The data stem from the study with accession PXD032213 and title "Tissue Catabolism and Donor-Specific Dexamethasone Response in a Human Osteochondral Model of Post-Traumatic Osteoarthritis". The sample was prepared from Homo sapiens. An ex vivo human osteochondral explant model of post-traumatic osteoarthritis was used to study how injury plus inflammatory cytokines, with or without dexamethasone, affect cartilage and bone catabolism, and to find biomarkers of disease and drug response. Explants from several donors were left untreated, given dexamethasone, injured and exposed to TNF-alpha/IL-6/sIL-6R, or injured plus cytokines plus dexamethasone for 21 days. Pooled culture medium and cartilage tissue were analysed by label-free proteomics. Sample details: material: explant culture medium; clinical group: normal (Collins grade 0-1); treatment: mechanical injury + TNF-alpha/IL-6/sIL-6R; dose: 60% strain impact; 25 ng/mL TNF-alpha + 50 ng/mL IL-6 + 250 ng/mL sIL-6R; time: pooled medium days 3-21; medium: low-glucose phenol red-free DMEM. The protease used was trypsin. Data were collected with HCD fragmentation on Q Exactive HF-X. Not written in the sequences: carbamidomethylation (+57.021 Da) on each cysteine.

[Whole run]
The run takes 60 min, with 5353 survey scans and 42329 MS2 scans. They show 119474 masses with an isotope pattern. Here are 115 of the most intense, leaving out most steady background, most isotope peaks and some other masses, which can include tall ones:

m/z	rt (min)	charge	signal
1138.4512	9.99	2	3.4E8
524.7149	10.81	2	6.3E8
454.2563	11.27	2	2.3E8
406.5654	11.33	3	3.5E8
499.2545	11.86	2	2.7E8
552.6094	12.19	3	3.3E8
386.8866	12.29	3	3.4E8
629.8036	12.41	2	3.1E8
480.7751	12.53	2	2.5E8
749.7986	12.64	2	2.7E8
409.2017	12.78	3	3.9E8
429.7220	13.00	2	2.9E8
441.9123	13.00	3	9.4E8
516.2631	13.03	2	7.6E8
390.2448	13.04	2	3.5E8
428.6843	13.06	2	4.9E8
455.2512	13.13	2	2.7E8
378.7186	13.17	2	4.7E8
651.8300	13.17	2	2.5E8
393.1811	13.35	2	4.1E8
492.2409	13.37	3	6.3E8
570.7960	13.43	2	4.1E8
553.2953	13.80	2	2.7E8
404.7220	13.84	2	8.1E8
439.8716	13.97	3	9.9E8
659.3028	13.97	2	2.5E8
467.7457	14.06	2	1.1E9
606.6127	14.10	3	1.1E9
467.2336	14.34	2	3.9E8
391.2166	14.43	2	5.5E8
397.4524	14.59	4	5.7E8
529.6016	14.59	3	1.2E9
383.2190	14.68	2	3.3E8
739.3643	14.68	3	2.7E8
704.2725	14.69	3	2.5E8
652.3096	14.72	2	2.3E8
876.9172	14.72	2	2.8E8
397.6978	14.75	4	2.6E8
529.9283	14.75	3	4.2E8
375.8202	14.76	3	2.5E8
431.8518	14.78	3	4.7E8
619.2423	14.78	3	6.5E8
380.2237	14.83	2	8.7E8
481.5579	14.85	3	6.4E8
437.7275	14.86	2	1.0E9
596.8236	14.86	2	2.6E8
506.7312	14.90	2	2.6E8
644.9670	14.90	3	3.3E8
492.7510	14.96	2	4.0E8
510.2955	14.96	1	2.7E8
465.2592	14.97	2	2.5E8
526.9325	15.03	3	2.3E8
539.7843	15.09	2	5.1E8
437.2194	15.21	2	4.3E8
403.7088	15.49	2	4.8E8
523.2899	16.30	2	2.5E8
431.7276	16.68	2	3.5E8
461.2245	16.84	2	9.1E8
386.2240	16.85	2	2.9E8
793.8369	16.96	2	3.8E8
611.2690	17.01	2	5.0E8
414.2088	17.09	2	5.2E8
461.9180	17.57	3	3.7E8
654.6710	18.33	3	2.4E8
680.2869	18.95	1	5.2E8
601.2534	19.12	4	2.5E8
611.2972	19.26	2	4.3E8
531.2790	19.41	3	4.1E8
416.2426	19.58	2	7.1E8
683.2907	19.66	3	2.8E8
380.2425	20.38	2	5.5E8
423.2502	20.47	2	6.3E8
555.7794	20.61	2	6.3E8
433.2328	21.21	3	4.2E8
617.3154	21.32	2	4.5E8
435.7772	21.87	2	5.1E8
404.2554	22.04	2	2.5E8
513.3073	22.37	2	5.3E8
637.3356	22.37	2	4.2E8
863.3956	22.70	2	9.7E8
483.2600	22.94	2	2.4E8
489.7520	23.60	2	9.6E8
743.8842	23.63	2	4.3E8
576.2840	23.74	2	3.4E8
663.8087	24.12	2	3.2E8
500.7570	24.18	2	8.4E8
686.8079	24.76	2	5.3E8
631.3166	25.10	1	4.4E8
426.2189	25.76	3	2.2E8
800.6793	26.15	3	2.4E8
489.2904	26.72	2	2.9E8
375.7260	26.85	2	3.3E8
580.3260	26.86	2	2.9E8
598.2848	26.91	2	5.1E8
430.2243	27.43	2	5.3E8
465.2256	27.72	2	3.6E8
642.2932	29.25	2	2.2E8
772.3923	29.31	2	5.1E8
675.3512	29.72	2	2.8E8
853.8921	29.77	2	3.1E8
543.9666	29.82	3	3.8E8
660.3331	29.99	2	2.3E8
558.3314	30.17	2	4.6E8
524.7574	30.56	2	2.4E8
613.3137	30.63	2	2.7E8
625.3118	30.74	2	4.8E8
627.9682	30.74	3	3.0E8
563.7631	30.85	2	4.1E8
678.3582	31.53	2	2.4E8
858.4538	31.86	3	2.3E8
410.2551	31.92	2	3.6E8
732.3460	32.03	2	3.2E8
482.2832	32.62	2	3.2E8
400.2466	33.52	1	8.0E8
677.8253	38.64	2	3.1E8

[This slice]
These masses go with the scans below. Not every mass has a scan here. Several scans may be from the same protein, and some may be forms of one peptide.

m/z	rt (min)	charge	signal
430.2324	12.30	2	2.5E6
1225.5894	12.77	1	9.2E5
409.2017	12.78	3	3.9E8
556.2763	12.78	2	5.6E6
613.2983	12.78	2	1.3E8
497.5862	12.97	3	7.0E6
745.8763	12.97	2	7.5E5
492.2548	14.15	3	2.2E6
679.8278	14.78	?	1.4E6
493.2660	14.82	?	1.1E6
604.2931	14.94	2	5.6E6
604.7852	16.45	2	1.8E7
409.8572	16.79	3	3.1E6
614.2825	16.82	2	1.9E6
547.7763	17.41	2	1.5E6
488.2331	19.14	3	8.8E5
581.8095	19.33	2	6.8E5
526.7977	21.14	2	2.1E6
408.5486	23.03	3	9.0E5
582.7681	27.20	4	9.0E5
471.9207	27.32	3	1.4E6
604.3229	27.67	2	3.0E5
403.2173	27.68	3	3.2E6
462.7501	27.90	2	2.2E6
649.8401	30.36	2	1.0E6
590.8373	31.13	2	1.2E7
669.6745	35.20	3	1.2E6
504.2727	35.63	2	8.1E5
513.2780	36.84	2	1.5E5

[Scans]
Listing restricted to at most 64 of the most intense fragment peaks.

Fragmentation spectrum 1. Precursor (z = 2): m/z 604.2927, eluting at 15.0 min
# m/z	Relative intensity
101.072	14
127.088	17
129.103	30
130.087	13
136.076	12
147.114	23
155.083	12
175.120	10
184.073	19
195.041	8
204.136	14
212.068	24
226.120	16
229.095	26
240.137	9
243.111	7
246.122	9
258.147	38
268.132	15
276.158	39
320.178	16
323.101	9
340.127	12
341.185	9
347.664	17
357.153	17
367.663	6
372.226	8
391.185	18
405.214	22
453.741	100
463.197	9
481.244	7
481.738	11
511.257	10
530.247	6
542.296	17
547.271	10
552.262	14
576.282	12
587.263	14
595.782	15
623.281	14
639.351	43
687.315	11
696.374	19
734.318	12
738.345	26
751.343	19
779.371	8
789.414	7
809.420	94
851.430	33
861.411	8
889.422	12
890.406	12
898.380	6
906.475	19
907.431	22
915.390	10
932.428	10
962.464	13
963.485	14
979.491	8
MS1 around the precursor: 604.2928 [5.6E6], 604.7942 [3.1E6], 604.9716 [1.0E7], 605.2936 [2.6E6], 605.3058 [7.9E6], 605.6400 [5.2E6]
Fragment assignments: 147.114 (y1); 276.158 (y2); 391.185 (y3); 738.345 (y6); 851.430 (y7); 979.491 (y8); 547.271 (y9^2); 229.095 (b2); 357.153 (b3); 932.428 (b8); 129.103 (y1-18); 130.087 (y1-17); 258.147 (y2-18); 962.464 (y8-17); 481.244 (y8-18^2); 481.738 (y8-17^2); 212.068 (b2-17); 340.127 (b3-17); 595.782 (parent-17^2); 463.197 (int(D(-18.01)HID)); 101.072 (Imm-Q)
ID: NNQID(-18.01)HIDEK
Match confidence: 80%
Alternatives: other [20%]
Protein: Lumican (LUM, P51884), if the peptide is right

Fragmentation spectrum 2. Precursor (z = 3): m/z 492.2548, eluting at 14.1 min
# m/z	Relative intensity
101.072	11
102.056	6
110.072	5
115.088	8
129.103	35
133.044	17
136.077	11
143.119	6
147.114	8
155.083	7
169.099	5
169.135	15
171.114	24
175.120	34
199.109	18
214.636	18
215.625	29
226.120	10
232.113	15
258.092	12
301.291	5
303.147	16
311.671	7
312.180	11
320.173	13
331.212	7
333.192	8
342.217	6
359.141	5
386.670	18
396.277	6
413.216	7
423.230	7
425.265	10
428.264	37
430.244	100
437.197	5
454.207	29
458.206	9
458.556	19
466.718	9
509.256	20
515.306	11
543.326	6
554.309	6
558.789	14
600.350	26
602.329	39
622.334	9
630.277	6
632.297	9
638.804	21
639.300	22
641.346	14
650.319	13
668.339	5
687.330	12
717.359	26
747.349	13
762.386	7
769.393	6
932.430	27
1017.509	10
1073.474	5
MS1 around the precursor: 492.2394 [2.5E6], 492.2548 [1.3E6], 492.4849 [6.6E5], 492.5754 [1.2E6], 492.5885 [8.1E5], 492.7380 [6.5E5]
Fragment assignments: 175.120 (y1); 333.192 (y3); 430.244 (y4); 215.625 (y4^2); 543.326 (y5); 600.350 (y6); 320.173 (b2); 747.349 (b6); 932.430 (b8); 466.718 (b8^2); 413.216 (y4-17); 303.147 (b2-17); 458.206 (b8-17^2); 101.072 (Imm-Q); 136.077 (Imm-Y)
ID: YRPSQDQGLPASR
Match confidence: 99%
Protein: Complement C1q tumor necrosis factor-related protein 1 (C1QTNF1, Q9BXJ1)
Likely co-fragmented peptide: TPCVGDKDSSPGVR, charge 3, m/z 492.24; its peaks: 199.109 (b2); 331.212 (y3); 359.141 (b3); 428.264 (y4); 602.329 (y6); 717.359 (y7); 1017.509 (y10)

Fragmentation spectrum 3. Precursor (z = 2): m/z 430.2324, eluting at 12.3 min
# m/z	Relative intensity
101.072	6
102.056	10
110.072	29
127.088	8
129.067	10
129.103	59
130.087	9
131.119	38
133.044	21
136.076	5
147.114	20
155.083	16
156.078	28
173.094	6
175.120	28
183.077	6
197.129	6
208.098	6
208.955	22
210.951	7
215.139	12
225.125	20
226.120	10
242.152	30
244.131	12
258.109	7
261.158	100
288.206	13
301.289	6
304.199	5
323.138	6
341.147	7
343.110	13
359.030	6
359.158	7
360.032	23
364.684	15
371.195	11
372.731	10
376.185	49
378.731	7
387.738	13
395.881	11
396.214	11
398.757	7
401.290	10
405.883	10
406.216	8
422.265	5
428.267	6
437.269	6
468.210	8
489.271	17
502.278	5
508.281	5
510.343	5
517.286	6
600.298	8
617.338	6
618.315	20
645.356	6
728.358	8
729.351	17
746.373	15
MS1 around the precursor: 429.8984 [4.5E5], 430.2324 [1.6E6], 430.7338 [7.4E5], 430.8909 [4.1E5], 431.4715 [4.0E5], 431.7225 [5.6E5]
Fragment assignments: 147.114 (y1); 261.158 (y2); 376.185 (y3); 489.271 (y4); 618.315 (y5); 746.373 (y6); 242.152 (b2); 371.195 (b3); 129.103 (y1-18); 130.087 (y1-17); 244.131 (y2-17); 359.158 (y3-17); 600.298 (y5-18); 728.358 (y6-18); 729.351 (y6-17); 364.684 (y6-18^2); 225.125 (b2-17); 101.072 (Imm-Q); 102.056 (Imm-E)
ID: IQEIN(+0.98)NK
Match confidence: 95%
Protein: Laminin subunit alpha-4 (LAMA4, Q16363)

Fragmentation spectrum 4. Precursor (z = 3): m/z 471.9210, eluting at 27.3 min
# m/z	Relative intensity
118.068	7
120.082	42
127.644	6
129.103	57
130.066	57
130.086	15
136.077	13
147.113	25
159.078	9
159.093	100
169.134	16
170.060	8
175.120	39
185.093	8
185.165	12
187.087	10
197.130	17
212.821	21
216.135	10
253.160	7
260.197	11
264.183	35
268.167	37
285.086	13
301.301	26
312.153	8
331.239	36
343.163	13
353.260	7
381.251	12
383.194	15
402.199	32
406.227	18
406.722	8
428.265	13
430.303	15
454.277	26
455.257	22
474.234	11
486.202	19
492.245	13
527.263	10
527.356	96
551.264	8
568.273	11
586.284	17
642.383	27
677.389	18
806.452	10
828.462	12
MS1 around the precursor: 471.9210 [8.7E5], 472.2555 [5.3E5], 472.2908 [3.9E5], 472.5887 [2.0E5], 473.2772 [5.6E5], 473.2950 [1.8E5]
Fragment assignments: 147.113 (y1); 260.197 (y2); 430.303 (y4); 527.356 (y5); 264.183 (y5^2); 642.383 (y6); 828.462 (y7); 216.135 (b2); 402.199 (b4); 586.284 (b6); 129.103 (y1-18); 130.086 (y1-17); 406.227 (y7-17^2); 568.273 (b6-18); 169.134 (int(PV-28)); 185.093 (int(PS)); 197.130 (int(PV)); 268.167 (int(PVA)); 312.153 (int(DPV)); 381.251 (int(PVAL)); 383.194 (int(DPVA)); 486.202 (int(PSWD)); 159.093 (Imm-W)
ID: SKDAPSWDPVALK
Match confidence: 99%
Protein: Laminin subunit alpha-4 (LAMA4, Q16363)

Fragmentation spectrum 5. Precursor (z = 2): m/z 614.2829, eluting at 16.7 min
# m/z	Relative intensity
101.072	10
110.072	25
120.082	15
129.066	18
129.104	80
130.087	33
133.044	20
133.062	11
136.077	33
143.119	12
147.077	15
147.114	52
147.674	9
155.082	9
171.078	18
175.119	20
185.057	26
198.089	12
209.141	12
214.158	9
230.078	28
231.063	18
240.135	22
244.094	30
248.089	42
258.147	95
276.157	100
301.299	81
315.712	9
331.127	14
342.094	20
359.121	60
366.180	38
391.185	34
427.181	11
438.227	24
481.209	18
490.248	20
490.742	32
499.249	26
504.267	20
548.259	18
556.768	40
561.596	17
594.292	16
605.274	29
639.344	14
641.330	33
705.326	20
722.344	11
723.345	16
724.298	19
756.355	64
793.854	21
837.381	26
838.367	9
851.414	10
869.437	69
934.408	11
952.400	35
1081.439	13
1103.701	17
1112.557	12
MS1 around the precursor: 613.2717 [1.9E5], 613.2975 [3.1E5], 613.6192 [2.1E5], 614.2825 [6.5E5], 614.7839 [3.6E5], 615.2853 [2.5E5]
Fragment assignments: 147.114 (y1); 276.157 (y2); 391.185 (y3); 504.267 (y4); 641.330 (y5); 756.355 (y6); 869.437 (y7); 499.249 (y8^2); 556.768 (y9^2); 231.063 (b2); 359.121 (b3); 724.298 (b6); 837.381 (b7); 952.400 (b8); 1081.439 (b9); 129.104 (y1-18); 130.087 (y1-17); 258.147 (y2-18); 490.248 (y8-18^2); 490.742 (y8-17^2); 548.259 (y9-17^2); 342.094 (b3-17); 934.408 (b8-18); 331.127 (a3); 605.274 (parent-18^2); 244.094 (int(N(+0.98)Q)); 366.180 (int(IDH)); 481.209 (int(DHID)); 101.072 (Imm-Q); 110.072 (Imm-H)
ID: N(+0.98)N(+0.98)QIDHIDEK
Match confidence: 95%
Protein: Lumican (LUM, P51884)

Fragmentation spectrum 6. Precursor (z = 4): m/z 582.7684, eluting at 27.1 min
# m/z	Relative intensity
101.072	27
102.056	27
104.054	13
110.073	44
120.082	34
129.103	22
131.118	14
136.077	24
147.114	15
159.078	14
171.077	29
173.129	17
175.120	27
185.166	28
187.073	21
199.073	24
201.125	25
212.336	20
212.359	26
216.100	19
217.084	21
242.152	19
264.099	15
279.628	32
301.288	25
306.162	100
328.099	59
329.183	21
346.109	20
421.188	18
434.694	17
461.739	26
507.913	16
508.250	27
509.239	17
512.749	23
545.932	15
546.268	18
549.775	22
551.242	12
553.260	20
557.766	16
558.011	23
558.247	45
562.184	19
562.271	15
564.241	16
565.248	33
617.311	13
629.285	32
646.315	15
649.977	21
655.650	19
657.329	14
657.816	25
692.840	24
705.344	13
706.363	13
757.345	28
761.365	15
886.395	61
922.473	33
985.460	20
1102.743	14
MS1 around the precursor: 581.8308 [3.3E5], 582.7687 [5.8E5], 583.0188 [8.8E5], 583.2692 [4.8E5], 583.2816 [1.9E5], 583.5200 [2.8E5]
Fragment assignments: 175.120 (y1); 306.162 (y2); 421.188 (y3); 558.247 (y4); 279.628 (y4^2); 629.285 (y5); 757.345 (y6); 886.395 (y7); 985.460 (y8); 549.775 (y9^2); 657.329 (y11^2); 692.840 (y12^2); 761.365 (y13^2); 507.913 (y13^3); 545.932 (y14^3); 617.311 (y16^3); 655.650 (y17^3); 217.084 (b2); 434.694 (y7-18^2); 199.073 (b2-18); 346.109 (b3-18); 562.184 (b5-18); 102.056 (a1); 159.078 (int(AS)); 216.100 (int(SQ)); 242.152 (int(QL)); 329.183 (int(TIN)); 101.072 (Imm-Q); 104.054 (Imm-M); 110.073 (Imm-H); 508.250 (y13^3 M+1); 546.268 (y14^3 M+1)
ID: ESM(+15.99)DTINHASQLVEQAHDMR
Match confidence: 99%
Protein: Laminin subunit alpha-4 (LAMA4, Q16363)

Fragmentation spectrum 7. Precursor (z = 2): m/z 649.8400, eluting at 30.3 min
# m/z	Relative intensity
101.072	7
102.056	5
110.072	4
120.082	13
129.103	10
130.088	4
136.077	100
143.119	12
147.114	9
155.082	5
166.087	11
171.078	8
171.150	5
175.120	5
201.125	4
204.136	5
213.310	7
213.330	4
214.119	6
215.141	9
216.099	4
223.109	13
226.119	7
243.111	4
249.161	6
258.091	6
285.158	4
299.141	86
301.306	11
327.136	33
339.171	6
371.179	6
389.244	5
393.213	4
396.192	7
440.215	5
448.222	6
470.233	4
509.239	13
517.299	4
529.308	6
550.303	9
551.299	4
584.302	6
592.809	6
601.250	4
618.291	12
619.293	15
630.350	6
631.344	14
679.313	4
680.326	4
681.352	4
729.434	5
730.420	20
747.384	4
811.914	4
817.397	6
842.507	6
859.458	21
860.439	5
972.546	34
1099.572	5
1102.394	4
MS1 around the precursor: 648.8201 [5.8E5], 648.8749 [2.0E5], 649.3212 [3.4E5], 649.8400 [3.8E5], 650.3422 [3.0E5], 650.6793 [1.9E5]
Fragment assignments: 147.114 (y1); 389.244 (y3); 517.299 (y4); 631.344 (y5); 730.420 (y6); 859.458 (y7); 972.546 (y8); 327.136 (b2); 440.215 (b3); 129.103 (y1-18); 130.088 (y1-17); 299.141 (a2); 214.119 (int(VN)); 243.111 (int(NQ)); 101.072 (Imm-Q); 102.056 (Imm-E); 136.077 (Imm-Y)
ID: YYLEVNQLEK
Match confidence: 99%
Protein: Lumican (LUM, P51884)

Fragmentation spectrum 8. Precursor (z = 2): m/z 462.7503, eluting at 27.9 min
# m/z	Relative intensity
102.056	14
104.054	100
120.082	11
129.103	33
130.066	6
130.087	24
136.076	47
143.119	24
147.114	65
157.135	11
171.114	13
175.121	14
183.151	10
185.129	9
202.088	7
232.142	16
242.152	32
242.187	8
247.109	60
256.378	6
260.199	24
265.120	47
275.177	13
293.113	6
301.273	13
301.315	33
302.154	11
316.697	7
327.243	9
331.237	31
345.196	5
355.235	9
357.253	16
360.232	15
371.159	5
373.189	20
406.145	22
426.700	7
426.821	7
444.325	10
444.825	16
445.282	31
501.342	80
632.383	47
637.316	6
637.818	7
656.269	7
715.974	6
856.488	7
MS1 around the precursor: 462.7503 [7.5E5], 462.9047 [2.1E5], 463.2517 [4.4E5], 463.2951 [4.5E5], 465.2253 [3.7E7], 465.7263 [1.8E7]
Fragment assignments: 147.114 (y1); 260.199 (y2); 331.237 (y3); 444.325 (y4); 501.342 (y5); 632.383 (y6); 316.697 (y6^2); 293.113 (b2); 129.103 (y1-18); 130.087 (y1-17); 242.187 (y2-18); 406.145 (b3-18); 102.056 (a1); 265.120 (a2); 143.119 (int(GL-28)); 157.135 (int(LA-28)); 171.114 (int(GL)); 185.129 (int(LA)); 242.152 (int(GLA)); 302.154 (int(MGL)); 355.235 (int(GLAI)); 104.054 (Imm-M); 136.076 (Imm-Y)
ID: EYMGLAIK
Match confidence: 99%
Protein: Laminin subunit alpha-4 (LAMA4, Q16363)

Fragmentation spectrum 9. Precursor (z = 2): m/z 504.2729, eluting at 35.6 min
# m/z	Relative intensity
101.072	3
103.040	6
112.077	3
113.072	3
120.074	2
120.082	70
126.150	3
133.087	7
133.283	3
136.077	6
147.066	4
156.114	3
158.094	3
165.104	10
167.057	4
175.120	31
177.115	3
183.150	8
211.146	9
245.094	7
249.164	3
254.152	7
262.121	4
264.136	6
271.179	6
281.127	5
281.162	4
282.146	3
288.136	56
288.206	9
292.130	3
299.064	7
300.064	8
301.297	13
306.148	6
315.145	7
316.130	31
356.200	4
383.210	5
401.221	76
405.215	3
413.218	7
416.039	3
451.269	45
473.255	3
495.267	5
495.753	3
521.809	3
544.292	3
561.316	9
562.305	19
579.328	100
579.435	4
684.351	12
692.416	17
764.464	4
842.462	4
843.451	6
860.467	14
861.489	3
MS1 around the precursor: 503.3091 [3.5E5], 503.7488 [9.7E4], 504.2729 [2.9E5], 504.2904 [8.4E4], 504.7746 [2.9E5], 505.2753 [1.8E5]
Fragment assignments: 175.120 (y1); 288.206 (y2); 451.269 (y3); 579.328 (y4); 692.416 (y5); 860.467 (y7); 245.094 (b2); 316.130 (b3); 158.094 (y1-17); 271.179 (y2-17); 561.316 (y4-18); 562.305 (y4-17); 843.451 (y7-17); 288.136 (a3); 495.267 (parent-18^2); 495.753 (parent-17^2); 264.136 (int(QY-28)); 282.146 (int(N(-17.03)AL)); 292.130 (int(QY)); 405.215 (int(LQY)); 101.072 (Imm-Q); 120.082 (Imm-F); 136.077 (Imm-Y)
ID: FN(-17.03)ALQYLR
Match confidence: 70%
Alternatives: other [30%]
Protein: Lumican (LUM, P51884), if the peptide is right

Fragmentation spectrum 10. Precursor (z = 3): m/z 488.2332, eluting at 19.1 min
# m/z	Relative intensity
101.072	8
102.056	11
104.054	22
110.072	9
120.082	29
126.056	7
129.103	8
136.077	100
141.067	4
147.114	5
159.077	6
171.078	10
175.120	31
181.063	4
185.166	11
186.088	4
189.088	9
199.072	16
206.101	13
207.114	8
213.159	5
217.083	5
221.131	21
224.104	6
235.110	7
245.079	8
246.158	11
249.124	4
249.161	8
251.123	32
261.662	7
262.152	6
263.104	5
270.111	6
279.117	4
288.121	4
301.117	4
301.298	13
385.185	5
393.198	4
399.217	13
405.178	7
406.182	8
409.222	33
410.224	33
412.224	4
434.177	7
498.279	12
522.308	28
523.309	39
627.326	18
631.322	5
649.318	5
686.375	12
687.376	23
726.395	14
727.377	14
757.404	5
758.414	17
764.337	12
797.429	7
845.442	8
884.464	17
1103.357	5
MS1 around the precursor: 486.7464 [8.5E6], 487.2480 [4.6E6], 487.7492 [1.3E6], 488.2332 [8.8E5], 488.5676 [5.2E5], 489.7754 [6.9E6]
Fragment assignments: 175.120 (y1); 262.152 (y2); 399.217 (y3); 498.279 (y4); 627.326 (y5); 726.395 (y6); 797.429 (y7); 884.464 (y8); 279.117 (b2); 251.123 (a2); 301.117 (int(DGQ)); 101.072 (Imm-Q); 102.056 (Imm-E); 104.054 (Imm-M); 110.072 (Imm-H); 120.082 (Imm-F)
ID: MFDGQSAVEVHSR
Match confidence: 99%
Protein: Laminin subunit alpha-4 (LAMA4, Q16363)

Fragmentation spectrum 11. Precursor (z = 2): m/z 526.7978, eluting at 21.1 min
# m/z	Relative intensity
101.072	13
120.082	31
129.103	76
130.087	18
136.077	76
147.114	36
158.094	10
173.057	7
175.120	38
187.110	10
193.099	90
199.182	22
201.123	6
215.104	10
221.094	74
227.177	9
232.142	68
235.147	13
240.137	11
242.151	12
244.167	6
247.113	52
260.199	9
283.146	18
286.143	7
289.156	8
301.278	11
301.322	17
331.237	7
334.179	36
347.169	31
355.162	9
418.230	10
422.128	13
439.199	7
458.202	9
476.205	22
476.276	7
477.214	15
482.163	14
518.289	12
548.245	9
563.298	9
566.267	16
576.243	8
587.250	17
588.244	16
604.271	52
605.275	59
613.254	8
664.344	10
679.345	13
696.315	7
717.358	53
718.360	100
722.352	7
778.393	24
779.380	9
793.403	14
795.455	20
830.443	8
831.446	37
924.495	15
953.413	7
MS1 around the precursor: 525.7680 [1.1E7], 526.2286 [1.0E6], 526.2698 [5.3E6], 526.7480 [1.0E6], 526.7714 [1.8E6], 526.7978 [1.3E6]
Against scan 8, the neutral mass is about 128.10 Da heavier. Recurring here: scan 8's y1, y2 and y3.
Fragment assignments: 147.114 (y1); 260.199 (y2); 331.237 (y3); 795.455 (y7); 924.495 (y8); 722.352 (b6); 793.403 (b7); 129.103 (y1-18); 130.087 (y1-17); 240.137 (b2-18); 518.289 (parent-17^2); 136.077 (Imm-Y)
ID: KEYMGLAIK
Match confidence: 99%
Protein: Laminin subunit alpha-4 (LAMA4, Q16363)
Likely co-fragmented peptide: GYILQEDGR, charge 2, m/z 525.77; its peaks: 175.120 (y1); 221.094 (b2); 232.142 (y2); 334.179 (b3); 347.169 (y3); 604.271 (y5); 717.358 (y6); 830.443 (y7)

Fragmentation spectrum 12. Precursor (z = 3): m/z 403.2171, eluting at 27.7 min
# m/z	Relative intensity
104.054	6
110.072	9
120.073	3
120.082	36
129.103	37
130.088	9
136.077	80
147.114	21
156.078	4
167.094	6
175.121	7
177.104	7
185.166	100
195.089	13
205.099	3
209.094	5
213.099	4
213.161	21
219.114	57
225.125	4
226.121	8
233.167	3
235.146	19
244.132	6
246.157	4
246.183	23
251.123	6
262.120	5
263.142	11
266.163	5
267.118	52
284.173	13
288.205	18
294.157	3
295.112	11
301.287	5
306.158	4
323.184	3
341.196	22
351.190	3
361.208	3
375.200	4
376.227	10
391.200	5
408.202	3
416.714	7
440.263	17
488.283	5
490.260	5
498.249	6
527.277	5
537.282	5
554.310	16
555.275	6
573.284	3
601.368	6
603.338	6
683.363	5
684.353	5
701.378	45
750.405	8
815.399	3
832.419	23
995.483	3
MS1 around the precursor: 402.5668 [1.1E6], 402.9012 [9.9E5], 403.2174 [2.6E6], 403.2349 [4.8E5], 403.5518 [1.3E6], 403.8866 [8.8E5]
Fragment assignments: 147.114 (y1); 284.173 (y2); 341.196 (y3); 440.263 (y4); 554.310 (y5); 701.378 (y6); 351.190 (y6^2); 832.419 (y7); 416.714 (y7^2); 995.483 (y8); 498.249 (y8^2); 213.161 (b2); 376.227 (b3); 129.103 (y1-18); 130.088 (y1-17); 266.163 (y2-18); 323.184 (y3-18); 537.282 (y5-17); 684.353 (y6-17); 815.399 (y7-17); 408.202 (y7-17^2); 185.166 (a2); 167.094 (int(GH-28)); 195.089 (int(GH)); 235.146 (int(VY-28)); 262.120 (int(FN)); 263.142 (int(VY)); 267.118 (int(YM-28)); 294.157 (int(VGH)); 295.112 (int(YM)); 104.054 (Imm-M); 110.072 (Imm-H); 120.082 (Imm-F); 136.077 (Imm-Y)
ID: LVYMFNVGHK
Match confidence: 99%
Protein: Laminin subunit alpha-4 (LAMA4, Q16363)

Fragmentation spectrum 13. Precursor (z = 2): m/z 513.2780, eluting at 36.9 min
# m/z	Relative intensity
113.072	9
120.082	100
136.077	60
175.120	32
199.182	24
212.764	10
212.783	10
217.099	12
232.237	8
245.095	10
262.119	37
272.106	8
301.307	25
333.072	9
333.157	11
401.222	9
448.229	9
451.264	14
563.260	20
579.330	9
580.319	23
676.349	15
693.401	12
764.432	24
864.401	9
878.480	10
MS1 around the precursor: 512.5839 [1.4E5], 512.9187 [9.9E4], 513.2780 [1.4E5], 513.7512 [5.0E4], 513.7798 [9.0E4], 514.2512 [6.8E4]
Fragment assignments: 175.120 (y1); 451.264 (y3); 580.319 (y4); 693.401 (y5); 764.432 (y6); 878.480 (y7); 262.119 (b2); 333.157 (b3); 245.095 (b2-17); 120.082 (Imm-F); 136.077 (Imm-Y)
ID: FNALQ(+0.98)YLR
Match confidence: 95%
Protein: Lumican (LUM, P51884)

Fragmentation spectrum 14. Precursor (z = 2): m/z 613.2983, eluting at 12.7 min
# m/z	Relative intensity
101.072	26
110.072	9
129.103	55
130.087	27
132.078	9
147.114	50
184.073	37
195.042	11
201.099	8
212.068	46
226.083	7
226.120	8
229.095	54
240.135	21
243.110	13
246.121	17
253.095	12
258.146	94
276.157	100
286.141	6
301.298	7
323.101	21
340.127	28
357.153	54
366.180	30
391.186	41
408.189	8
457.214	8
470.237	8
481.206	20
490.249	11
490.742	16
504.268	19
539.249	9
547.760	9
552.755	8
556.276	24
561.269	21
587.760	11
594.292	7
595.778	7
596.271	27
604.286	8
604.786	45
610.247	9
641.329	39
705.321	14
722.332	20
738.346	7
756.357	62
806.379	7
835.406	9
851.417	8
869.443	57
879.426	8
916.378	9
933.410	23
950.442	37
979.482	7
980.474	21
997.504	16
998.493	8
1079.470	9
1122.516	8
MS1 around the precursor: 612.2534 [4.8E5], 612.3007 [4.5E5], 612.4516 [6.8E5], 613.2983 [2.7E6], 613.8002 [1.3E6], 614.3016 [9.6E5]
Compared with scan 5, this peptide measures about 1.97 Da lighter. The peaks in common include that scan's y1, y2, y3, y4, y5, y6 and y7. Moved by the same mass: that scan's b2 to 229.095, b3 to 357.153, b6 to 722.332, b7 to 835.406, b8 to 950.442.
Fragment assignments: 147.114 (y1); 276.157 (y2); 391.186 (y3); 504.268 (y4); 641.329 (y5); 756.357 (y6); 869.443 (y7); 997.504 (y8); 556.276 (y9^2); 229.095 (b2); 357.153 (b3); 470.237 (b4); 722.332 (b6); 835.406 (b7); 950.442 (b8); 1079.470 (b9); 129.103 (y1-18); 130.087 (y1-17); 258.146 (y2-18); 738.346 (y6-18); 851.417 (y7-18); 979.482 (y8-18); 980.474 (y8-17); 490.249 (y8-18^2); 490.742 (y8-17^2); 547.760 (y9-17^2); 212.068 (b2-17); 340.127 (b3-17); 933.410 (b8-17); 201.099 (a2); 604.286 (parent-18^2); 604.786 (parent-17^2); 243.110 (int(NQ)); 253.095 (int(DH)); 366.180 (int(IDH)); 481.206 (int(DHID)); 101.072 (Imm-Q); 110.072 (Imm-H)
ID: NNQIDHIDEK
Match confidence: 99%
Protein: Lumican (LUM, P51884)

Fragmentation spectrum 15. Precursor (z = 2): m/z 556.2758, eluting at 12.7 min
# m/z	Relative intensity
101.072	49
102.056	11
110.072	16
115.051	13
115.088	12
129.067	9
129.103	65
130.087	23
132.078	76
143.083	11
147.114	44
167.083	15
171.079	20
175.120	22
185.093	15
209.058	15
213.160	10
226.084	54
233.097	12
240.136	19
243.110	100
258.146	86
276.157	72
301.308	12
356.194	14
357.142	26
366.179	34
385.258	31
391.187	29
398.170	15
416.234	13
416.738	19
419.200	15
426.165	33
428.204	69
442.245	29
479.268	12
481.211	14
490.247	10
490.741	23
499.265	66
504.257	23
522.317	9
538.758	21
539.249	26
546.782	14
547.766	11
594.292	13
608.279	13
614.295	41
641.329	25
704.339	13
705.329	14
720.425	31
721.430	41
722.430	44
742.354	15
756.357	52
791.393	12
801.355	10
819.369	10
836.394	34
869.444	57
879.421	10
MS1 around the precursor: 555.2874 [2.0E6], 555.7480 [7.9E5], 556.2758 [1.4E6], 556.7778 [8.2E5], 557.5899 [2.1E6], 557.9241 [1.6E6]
Relative to scan 14, the neutral mass is about 114.05 Da lighter. The two peak together, so the shorter may have broken off the longer in the ion source. Recurring here: scan 14's y1, y2, y3, y5, y6 and y7. Shifted by that mass: scan 14's b3 to 243.110 (b2 here), b4 to 356.194 (b3 here), b6 to 608.279 (b5 here), b8 to 836.394 (b7 here).
Fragment assignments: 147.114 (y1); 276.157 (y2); 391.187 (y3); 641.329 (y5); 756.357 (y6); 869.444 (y7); 243.110 (b2); 356.194 (b3); 608.279 (b5); 836.394 (b7); 129.103 (y1-18); 130.087 (y1-17); 258.146 (y2-18); 490.247 (y8-18^2); 490.741 (y8-17^2); 226.084 (b2-17); 704.339 (b6-17); 819.369 (b7-17); 547.766 (parent-17^2); 366.179 (int(IDH)); 479.268 (int(IDHI)); 101.072 (Imm-Q); 102.056 (Imm-E); 110.072 (Imm-H)
ID: NQIDHIDEK
Match confidence: 99%
Protein: Lumican (LUM, P51884)

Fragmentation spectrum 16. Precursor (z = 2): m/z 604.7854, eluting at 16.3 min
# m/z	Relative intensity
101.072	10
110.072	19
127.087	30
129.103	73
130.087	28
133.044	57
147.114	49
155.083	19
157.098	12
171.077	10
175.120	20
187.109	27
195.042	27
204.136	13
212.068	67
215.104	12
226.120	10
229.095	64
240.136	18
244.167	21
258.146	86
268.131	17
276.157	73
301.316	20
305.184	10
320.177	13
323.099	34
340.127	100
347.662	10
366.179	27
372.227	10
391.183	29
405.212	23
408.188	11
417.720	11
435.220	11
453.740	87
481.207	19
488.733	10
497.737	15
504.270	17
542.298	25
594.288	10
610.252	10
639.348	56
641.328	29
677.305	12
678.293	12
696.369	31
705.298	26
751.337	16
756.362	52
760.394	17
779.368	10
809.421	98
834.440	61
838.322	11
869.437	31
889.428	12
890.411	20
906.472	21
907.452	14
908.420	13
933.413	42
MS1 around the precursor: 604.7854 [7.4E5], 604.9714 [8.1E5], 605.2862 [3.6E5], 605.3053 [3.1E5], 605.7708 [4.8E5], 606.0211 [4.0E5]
Fragment assignments: 147.114 (y1); 276.157 (y2); 391.183 (y3); 504.270 (y4); 641.328 (y5); 756.362 (y6); 869.437 (y7); 435.220 (y7^2); 212.068 (b2); 340.127 (b3); 705.298 (b6); 933.413 (b8); 129.103 (y1-18); 130.087 (y1-17); 258.146 (y2-18); 195.042 (b2-17); 323.099 (b3-17); 677.305 (a6); 366.179 (int(IDH)); 481.207 (int(DHID)); 101.072 (Imm-Q); 110.072 (Imm-H)
ID: N(-17.03)NQIDHIDEK
Match confidence: 30%
Alternatives: NN(-17.03)QIDHIDEK [30%]; NNQ(-17.03)IDHIDEK [15%]; other [25%]
Protein: Lumican (LUM, P51884), if the peptide is right

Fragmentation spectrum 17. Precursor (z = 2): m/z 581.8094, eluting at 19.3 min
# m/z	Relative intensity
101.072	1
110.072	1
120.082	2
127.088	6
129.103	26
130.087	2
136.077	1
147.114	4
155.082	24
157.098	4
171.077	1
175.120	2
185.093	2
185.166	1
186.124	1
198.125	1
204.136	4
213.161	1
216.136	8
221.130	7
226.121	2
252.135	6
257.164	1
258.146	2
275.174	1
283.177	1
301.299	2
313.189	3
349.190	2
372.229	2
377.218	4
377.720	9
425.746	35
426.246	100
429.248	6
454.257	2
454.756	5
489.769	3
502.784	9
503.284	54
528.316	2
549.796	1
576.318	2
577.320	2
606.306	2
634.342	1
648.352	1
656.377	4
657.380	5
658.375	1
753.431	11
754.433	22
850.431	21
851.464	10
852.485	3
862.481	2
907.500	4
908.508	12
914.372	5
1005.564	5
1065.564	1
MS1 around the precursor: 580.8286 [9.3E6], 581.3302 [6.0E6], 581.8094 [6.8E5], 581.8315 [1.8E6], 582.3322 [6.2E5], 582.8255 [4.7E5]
Fragment assignments: 175.120 (y1); 606.306 (y5); 850.431 (y7); 489.769 (y8^2); 1065.564 (y9); 185.093 (b2); 313.189 (b3); 349.190 (b7-18^2); 157.098 (a2); 120.082 (Imm-F)
ID: PSKPFTGCIR
Match confidence: 70%
Alternatives: other [30%]
Protein: Laminin subunit alpha-4 (LAMA4, Q16363), if the peptide is right

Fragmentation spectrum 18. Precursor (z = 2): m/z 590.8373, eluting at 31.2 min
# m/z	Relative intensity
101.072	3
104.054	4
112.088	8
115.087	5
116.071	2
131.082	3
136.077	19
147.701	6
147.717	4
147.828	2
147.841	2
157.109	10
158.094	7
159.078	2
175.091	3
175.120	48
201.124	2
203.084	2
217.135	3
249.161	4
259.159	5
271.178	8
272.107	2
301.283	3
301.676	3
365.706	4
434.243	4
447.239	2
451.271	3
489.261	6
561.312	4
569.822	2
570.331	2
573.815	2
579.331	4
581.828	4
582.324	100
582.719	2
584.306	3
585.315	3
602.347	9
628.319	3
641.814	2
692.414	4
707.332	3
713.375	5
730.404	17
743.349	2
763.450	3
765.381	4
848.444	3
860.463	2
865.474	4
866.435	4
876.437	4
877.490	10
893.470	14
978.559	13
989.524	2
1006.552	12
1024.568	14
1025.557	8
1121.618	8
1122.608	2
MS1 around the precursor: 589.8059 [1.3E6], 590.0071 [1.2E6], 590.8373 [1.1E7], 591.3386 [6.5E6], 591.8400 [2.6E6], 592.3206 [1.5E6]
Fragment assignments: 175.120 (y1); 451.271 (y3); 579.331 (y4); 692.414 (y5); 763.450 (y6); 877.490 (y7); 1024.568 (y8); 489.261 (b4); 602.347 (b5); 301.676 (b5^2); 730.404 (b6); 365.706 (b6^2); 893.470 (b7); 447.239 (b7^2); 1006.552 (b8); 157.109 (y1-18); 158.094 (y1-17); 271.178 (y2-17); 434.243 (y3-17); 860.463 (y7-17); 585.315 (b5-17); 713.375 (b6-17); 876.437 (b7-17); 989.524 (b8-17); 865.474 (a7); 978.559 (a8); 581.828 (parent-18^2); 582.324 (parent-17^2); 101.072 (Imm-Q); 112.088 (Imm-R-17); 136.077 (Imm-Y)
ID: RFNALQYLR
Match confidence: 99%
Protein: Lumican (LUM, P51884)

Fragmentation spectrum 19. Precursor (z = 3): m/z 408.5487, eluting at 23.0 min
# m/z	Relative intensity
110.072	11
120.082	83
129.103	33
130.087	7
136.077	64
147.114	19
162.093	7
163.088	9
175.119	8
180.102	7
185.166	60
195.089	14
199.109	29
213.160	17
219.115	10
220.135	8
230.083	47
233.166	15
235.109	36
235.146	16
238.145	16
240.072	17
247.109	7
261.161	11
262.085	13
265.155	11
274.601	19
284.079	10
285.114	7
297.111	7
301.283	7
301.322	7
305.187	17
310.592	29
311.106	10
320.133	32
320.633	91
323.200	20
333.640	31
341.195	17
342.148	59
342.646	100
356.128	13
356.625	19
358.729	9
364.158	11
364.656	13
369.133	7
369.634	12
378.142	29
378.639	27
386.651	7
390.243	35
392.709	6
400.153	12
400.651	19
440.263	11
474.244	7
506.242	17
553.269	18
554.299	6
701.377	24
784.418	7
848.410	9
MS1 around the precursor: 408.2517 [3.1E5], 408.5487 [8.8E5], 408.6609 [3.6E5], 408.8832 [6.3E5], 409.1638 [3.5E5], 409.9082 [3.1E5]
Relative to scan 12, this peptide measures about 15.99 Da heavier. Recurring here: scan 12's b2, y1, y3, y4 and y6. Moved by the same mass, divided by the ion's charge: that scan's y7 to 848.410, y8^2 to 506.242.
Fragment assignments: 147.114 (y1); 341.195 (y3); 440.263 (y4); 701.377 (y6); 848.410 (y7); 506.242 (y8^2); 213.160 (b2); 129.103 (y1-18); 130.087 (y1-17); 784.418 (y7-64); 474.244 (y8-64^2); 185.166 (a2); 110.072 (Imm-H); 120.082 (Imm-F); 136.077 (Imm-Y)
ID: LVYM(+15.99)FNVGHK
Match confidence: 99%
Protein: Laminin subunit alpha-4 (LAMA4, Q16363)

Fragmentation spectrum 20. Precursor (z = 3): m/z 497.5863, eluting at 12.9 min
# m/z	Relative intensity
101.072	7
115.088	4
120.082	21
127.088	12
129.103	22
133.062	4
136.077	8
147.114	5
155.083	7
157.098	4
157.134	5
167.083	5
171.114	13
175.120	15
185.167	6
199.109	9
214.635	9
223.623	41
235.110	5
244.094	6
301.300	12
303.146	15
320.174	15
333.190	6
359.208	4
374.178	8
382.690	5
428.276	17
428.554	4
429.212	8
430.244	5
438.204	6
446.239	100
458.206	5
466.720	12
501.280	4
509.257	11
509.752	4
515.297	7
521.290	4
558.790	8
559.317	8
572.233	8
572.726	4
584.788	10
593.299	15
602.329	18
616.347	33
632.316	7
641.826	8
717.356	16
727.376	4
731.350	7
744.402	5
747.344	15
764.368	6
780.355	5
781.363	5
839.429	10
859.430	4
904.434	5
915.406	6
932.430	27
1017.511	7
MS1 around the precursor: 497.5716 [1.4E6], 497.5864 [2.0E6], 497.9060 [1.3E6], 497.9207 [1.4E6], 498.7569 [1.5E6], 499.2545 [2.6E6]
Relative to scan 2, this peptide measures about 15.99 Da heavier. Shared peaks include scan 2's b2, b6, b8, b8^2, y1 and y3. Shifted by that mass, divided by the ion's charge: that scan's y4 to 446.239, y4^2 to 223.623, y5 to 559.317, y6 to 616.347.
Fragment assignments: 175.120 (y1); 333.190 (y3); 446.239 (y4); 223.623 (y4^2); 559.317 (y5); 616.347 (y6); 744.402 (y7); 859.430 (y8); 320.174 (b2); 632.316 (b5); 747.344 (b6); 374.178 (b6^2); 438.204 (b7^2); 932.430 (b8); 466.720 (b8^2); 429.212 (y4-17); 727.376 (y7-17); 303.146 (b2-17); 915.406 (b8-17); 458.206 (b8-17^2); 904.434 (a8); 171.114 (int(GL)); 244.094 (int(QD)); 101.072 (Imm-Q); 136.077 (Imm-Y)
ID: YRPSQDQGLP(+15.99)ASR
Match confidence: 90%
Protein: Complement C1q tumor necrosis factor-related protein 1 (C1QTNF1, Q9BXJ1)

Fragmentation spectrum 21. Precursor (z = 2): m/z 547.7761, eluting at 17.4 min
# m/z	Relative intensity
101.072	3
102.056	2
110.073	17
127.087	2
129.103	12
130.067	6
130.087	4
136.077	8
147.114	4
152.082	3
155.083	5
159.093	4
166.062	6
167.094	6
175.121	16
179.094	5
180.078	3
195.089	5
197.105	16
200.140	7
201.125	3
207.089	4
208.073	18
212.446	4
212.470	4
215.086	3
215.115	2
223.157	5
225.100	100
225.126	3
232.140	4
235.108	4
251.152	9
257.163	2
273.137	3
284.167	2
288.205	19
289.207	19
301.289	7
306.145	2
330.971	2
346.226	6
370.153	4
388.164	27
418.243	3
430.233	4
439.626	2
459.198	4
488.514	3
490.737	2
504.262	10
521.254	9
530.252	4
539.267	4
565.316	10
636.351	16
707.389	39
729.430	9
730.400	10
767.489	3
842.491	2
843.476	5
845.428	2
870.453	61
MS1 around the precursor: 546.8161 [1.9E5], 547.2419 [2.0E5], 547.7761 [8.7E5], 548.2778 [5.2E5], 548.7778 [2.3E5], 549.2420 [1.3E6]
Fragment assignments: 175.121 (y1); 232.140 (y2); 418.243 (y4); 565.316 (y5); 636.351 (y6); 707.389 (y7); 870.453 (y8); 504.262 (y9^2); 225.100 (b2); 388.164 (b3); 459.198 (b4); 215.115 (y2-17); 207.089 (b2-18); 370.153 (b3-18); 197.105 (a2); 539.267 (parent-17^2); 235.108 (int(YA)); 306.145 (int(YAA)); 110.073 (Imm-H); 136.077 (Imm-Y)
ID: SHYAAFSVGR
Match confidence: 99%
Protein: Complement C1q tumor necrosis factor-related protein 1 (C1QTNF1, Q9BXJ1)

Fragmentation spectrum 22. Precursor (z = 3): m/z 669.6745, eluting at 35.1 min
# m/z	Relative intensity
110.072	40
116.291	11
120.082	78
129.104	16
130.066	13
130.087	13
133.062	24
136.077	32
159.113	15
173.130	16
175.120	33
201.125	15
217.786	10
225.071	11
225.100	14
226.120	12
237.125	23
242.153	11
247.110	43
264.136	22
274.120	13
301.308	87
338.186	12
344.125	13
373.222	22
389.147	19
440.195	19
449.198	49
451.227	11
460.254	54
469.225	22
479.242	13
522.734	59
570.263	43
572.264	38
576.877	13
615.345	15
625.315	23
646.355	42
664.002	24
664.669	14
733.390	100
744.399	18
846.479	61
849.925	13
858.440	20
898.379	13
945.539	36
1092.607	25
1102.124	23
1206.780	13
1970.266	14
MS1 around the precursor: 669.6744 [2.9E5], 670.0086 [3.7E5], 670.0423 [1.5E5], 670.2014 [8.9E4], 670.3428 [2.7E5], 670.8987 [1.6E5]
Fragment assignments: 175.120 (y1); 373.222 (y3); 460.254 (y4); 646.355 (y6); 733.390 (y7); 846.479 (y8); 945.539 (y9); 1092.607 (y10); 615.345 (y11^2); 858.440 (y16^2); 849.925 (y16-17^2); 274.120 (b2-18); 389.147 (b3-17); 898.379 (b8-17); 449.198 (b8-18^2); 522.734 (b9-18^2); 572.264 (b10-18^2); 264.136 (a2); 664.002 (parent-17^3); 173.130 (int(LS-28)); 201.125 (int(LS)); 225.100 (int(SH)); 338.186 (int(LSH)); 110.072 (Imm-H); 120.082 (Imm-F); 136.077 (Imm-Y)
ID: QYNDGLSHFVISSVSPTR
Match confidence: 99%
Protein: Laminin subunit alpha-4 (LAMA4, Q16363)

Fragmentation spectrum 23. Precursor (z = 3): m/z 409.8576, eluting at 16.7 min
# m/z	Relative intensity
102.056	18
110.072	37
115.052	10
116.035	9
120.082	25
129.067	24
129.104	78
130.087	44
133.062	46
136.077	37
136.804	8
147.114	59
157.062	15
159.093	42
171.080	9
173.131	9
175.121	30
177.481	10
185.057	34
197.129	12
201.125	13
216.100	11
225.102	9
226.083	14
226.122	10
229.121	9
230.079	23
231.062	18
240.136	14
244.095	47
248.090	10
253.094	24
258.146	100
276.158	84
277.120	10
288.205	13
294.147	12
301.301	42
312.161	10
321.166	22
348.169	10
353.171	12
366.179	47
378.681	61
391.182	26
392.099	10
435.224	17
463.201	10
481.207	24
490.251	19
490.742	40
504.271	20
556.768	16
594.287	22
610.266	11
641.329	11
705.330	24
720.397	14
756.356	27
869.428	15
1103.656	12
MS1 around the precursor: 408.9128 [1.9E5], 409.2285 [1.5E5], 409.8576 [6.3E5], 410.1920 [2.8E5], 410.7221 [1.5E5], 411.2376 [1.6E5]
Same neutral mass as scan 5, at another charge and at about the same time. Recurring here: that scan's b2, y1, y2, y3, y4, y5, y6 and y9^2.
Fragment assignments: 147.114 (y1); 276.158 (y2); 391.182 (y3); 504.271 (y4); 641.329 (y5); 321.166 (y5^2); 756.356 (y6); 378.681 (y6^2); 435.224 (y7^2); 556.768 (y9^2); 231.062 (b2); 129.104 (y1-18); 130.087 (y1-17); 258.146 (y2-18); 312.161 (y5-18^2); 490.251 (y8-18^2); 490.742 (y8-17^2); 201.125 (int(ID-28)); 216.100 (int(N(+0.98)Q-28)); 229.121 (int(ID)); 244.095 (int(N(+0.98)Q)); 253.094 (int(DH)); 366.179 (int(IDH)); 481.207 (int(DHID)); 102.056 (Imm-E); 110.072 (Imm-H)
ID: N(+0.98)N(+0.98)QIDHIDEK
Match confidence: 85%
Alternatives: N(+0.98)NQ(+0.98)IDHIDEK [10%]
Protein: Lumican (LUM, P51884)

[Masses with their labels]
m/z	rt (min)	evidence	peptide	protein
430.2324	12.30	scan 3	IQEIN(+0.98)NK	LAMA4
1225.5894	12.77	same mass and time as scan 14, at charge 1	NNQIDHIDEK	LUM
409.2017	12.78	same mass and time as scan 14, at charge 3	NNQIDHIDEK	LUM
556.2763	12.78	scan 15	NQIDHIDEK	LUM
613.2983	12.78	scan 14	NNQIDHIDEK	LUM
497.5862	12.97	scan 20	YRPSQDQGLP(+15.99)ASR	C1QTNF1
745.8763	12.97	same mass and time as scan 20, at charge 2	YRPSQDQGLP(+15.99)ASR	C1QTNF1
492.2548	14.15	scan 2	YRPSQDQGLPASR	C1QTNF1
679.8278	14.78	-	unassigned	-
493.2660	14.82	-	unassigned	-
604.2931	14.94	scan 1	NNQID(-18.01)HIDEK (uncertain)	LUM, if the peptide is right
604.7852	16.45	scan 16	N(-17.03)NQIDHIDEK (only a guess)	LUM, if the peptide is right
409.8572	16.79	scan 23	N(+0.98)N(+0.98)QIDHIDEK (site uncertain)	LUM
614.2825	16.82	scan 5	N(+0.98)N(+0.98)QIDHIDEK	LUM
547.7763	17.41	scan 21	SHYAAFSVGR	C1QTNF1
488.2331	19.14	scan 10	MFDGQSAVEVHSR	LAMA4
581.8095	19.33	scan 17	PSKPFTGCIR (uncertain)	LAMA4, if the peptide is right
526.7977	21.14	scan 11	KEYMGLAIK	LAMA4
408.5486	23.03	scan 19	LVYM(+15.99)FNVGHK	LAMA4
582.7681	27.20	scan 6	ESM(+15.99)DTINHASQLVEQAHDMR	LAMA4
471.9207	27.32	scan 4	SKDAPSWDPVALK	LAMA4
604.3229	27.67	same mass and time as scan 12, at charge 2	LVYMFNVGHK	LAMA4
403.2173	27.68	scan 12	LVYMFNVGHK	LAMA4
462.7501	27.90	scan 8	EYMGLAIK	LAMA4
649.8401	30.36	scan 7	YYLEVNQLEK	LUM
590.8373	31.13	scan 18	RFNALQYLR	LUM
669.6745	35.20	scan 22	QYNDGLSHFVISSVSPTR	LAMA4
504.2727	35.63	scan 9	FN(-17.03)ALQYLR (uncertain)	LUM, if the peptide is right
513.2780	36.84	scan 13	FNALQ(+0.98)YLR	LUM

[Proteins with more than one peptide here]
- Scans 2, 20 and 21: 2 peptides of Complement C1q tumor necrosis factor-related protein 1 (C1QTNF1, Q9BXJ1). These scans cover residues 60-72 and 143-152 of its 281 residues.
- Scans 3, 4, 6, 8, 10, 11, 12, 19 and 22: 8 peptides of Laminin subunit alpha-4 (LAMA4, Q16363). These scans cover residues 373-392, 395-401, 837-849, 892-900, 1306-1323, 1433-1445 and 1529-1538 of its 1823 residues. Scan 17 may belong here too.
- Scans 5, 7, 13, 14, 15, 18 and 23: 5 peptides of Lumican (LUM, P51884). These scans cover residues 75-84, 227-235 and 279-288 of its 338 residues. Scans 1, 9 and 16 may belong here too.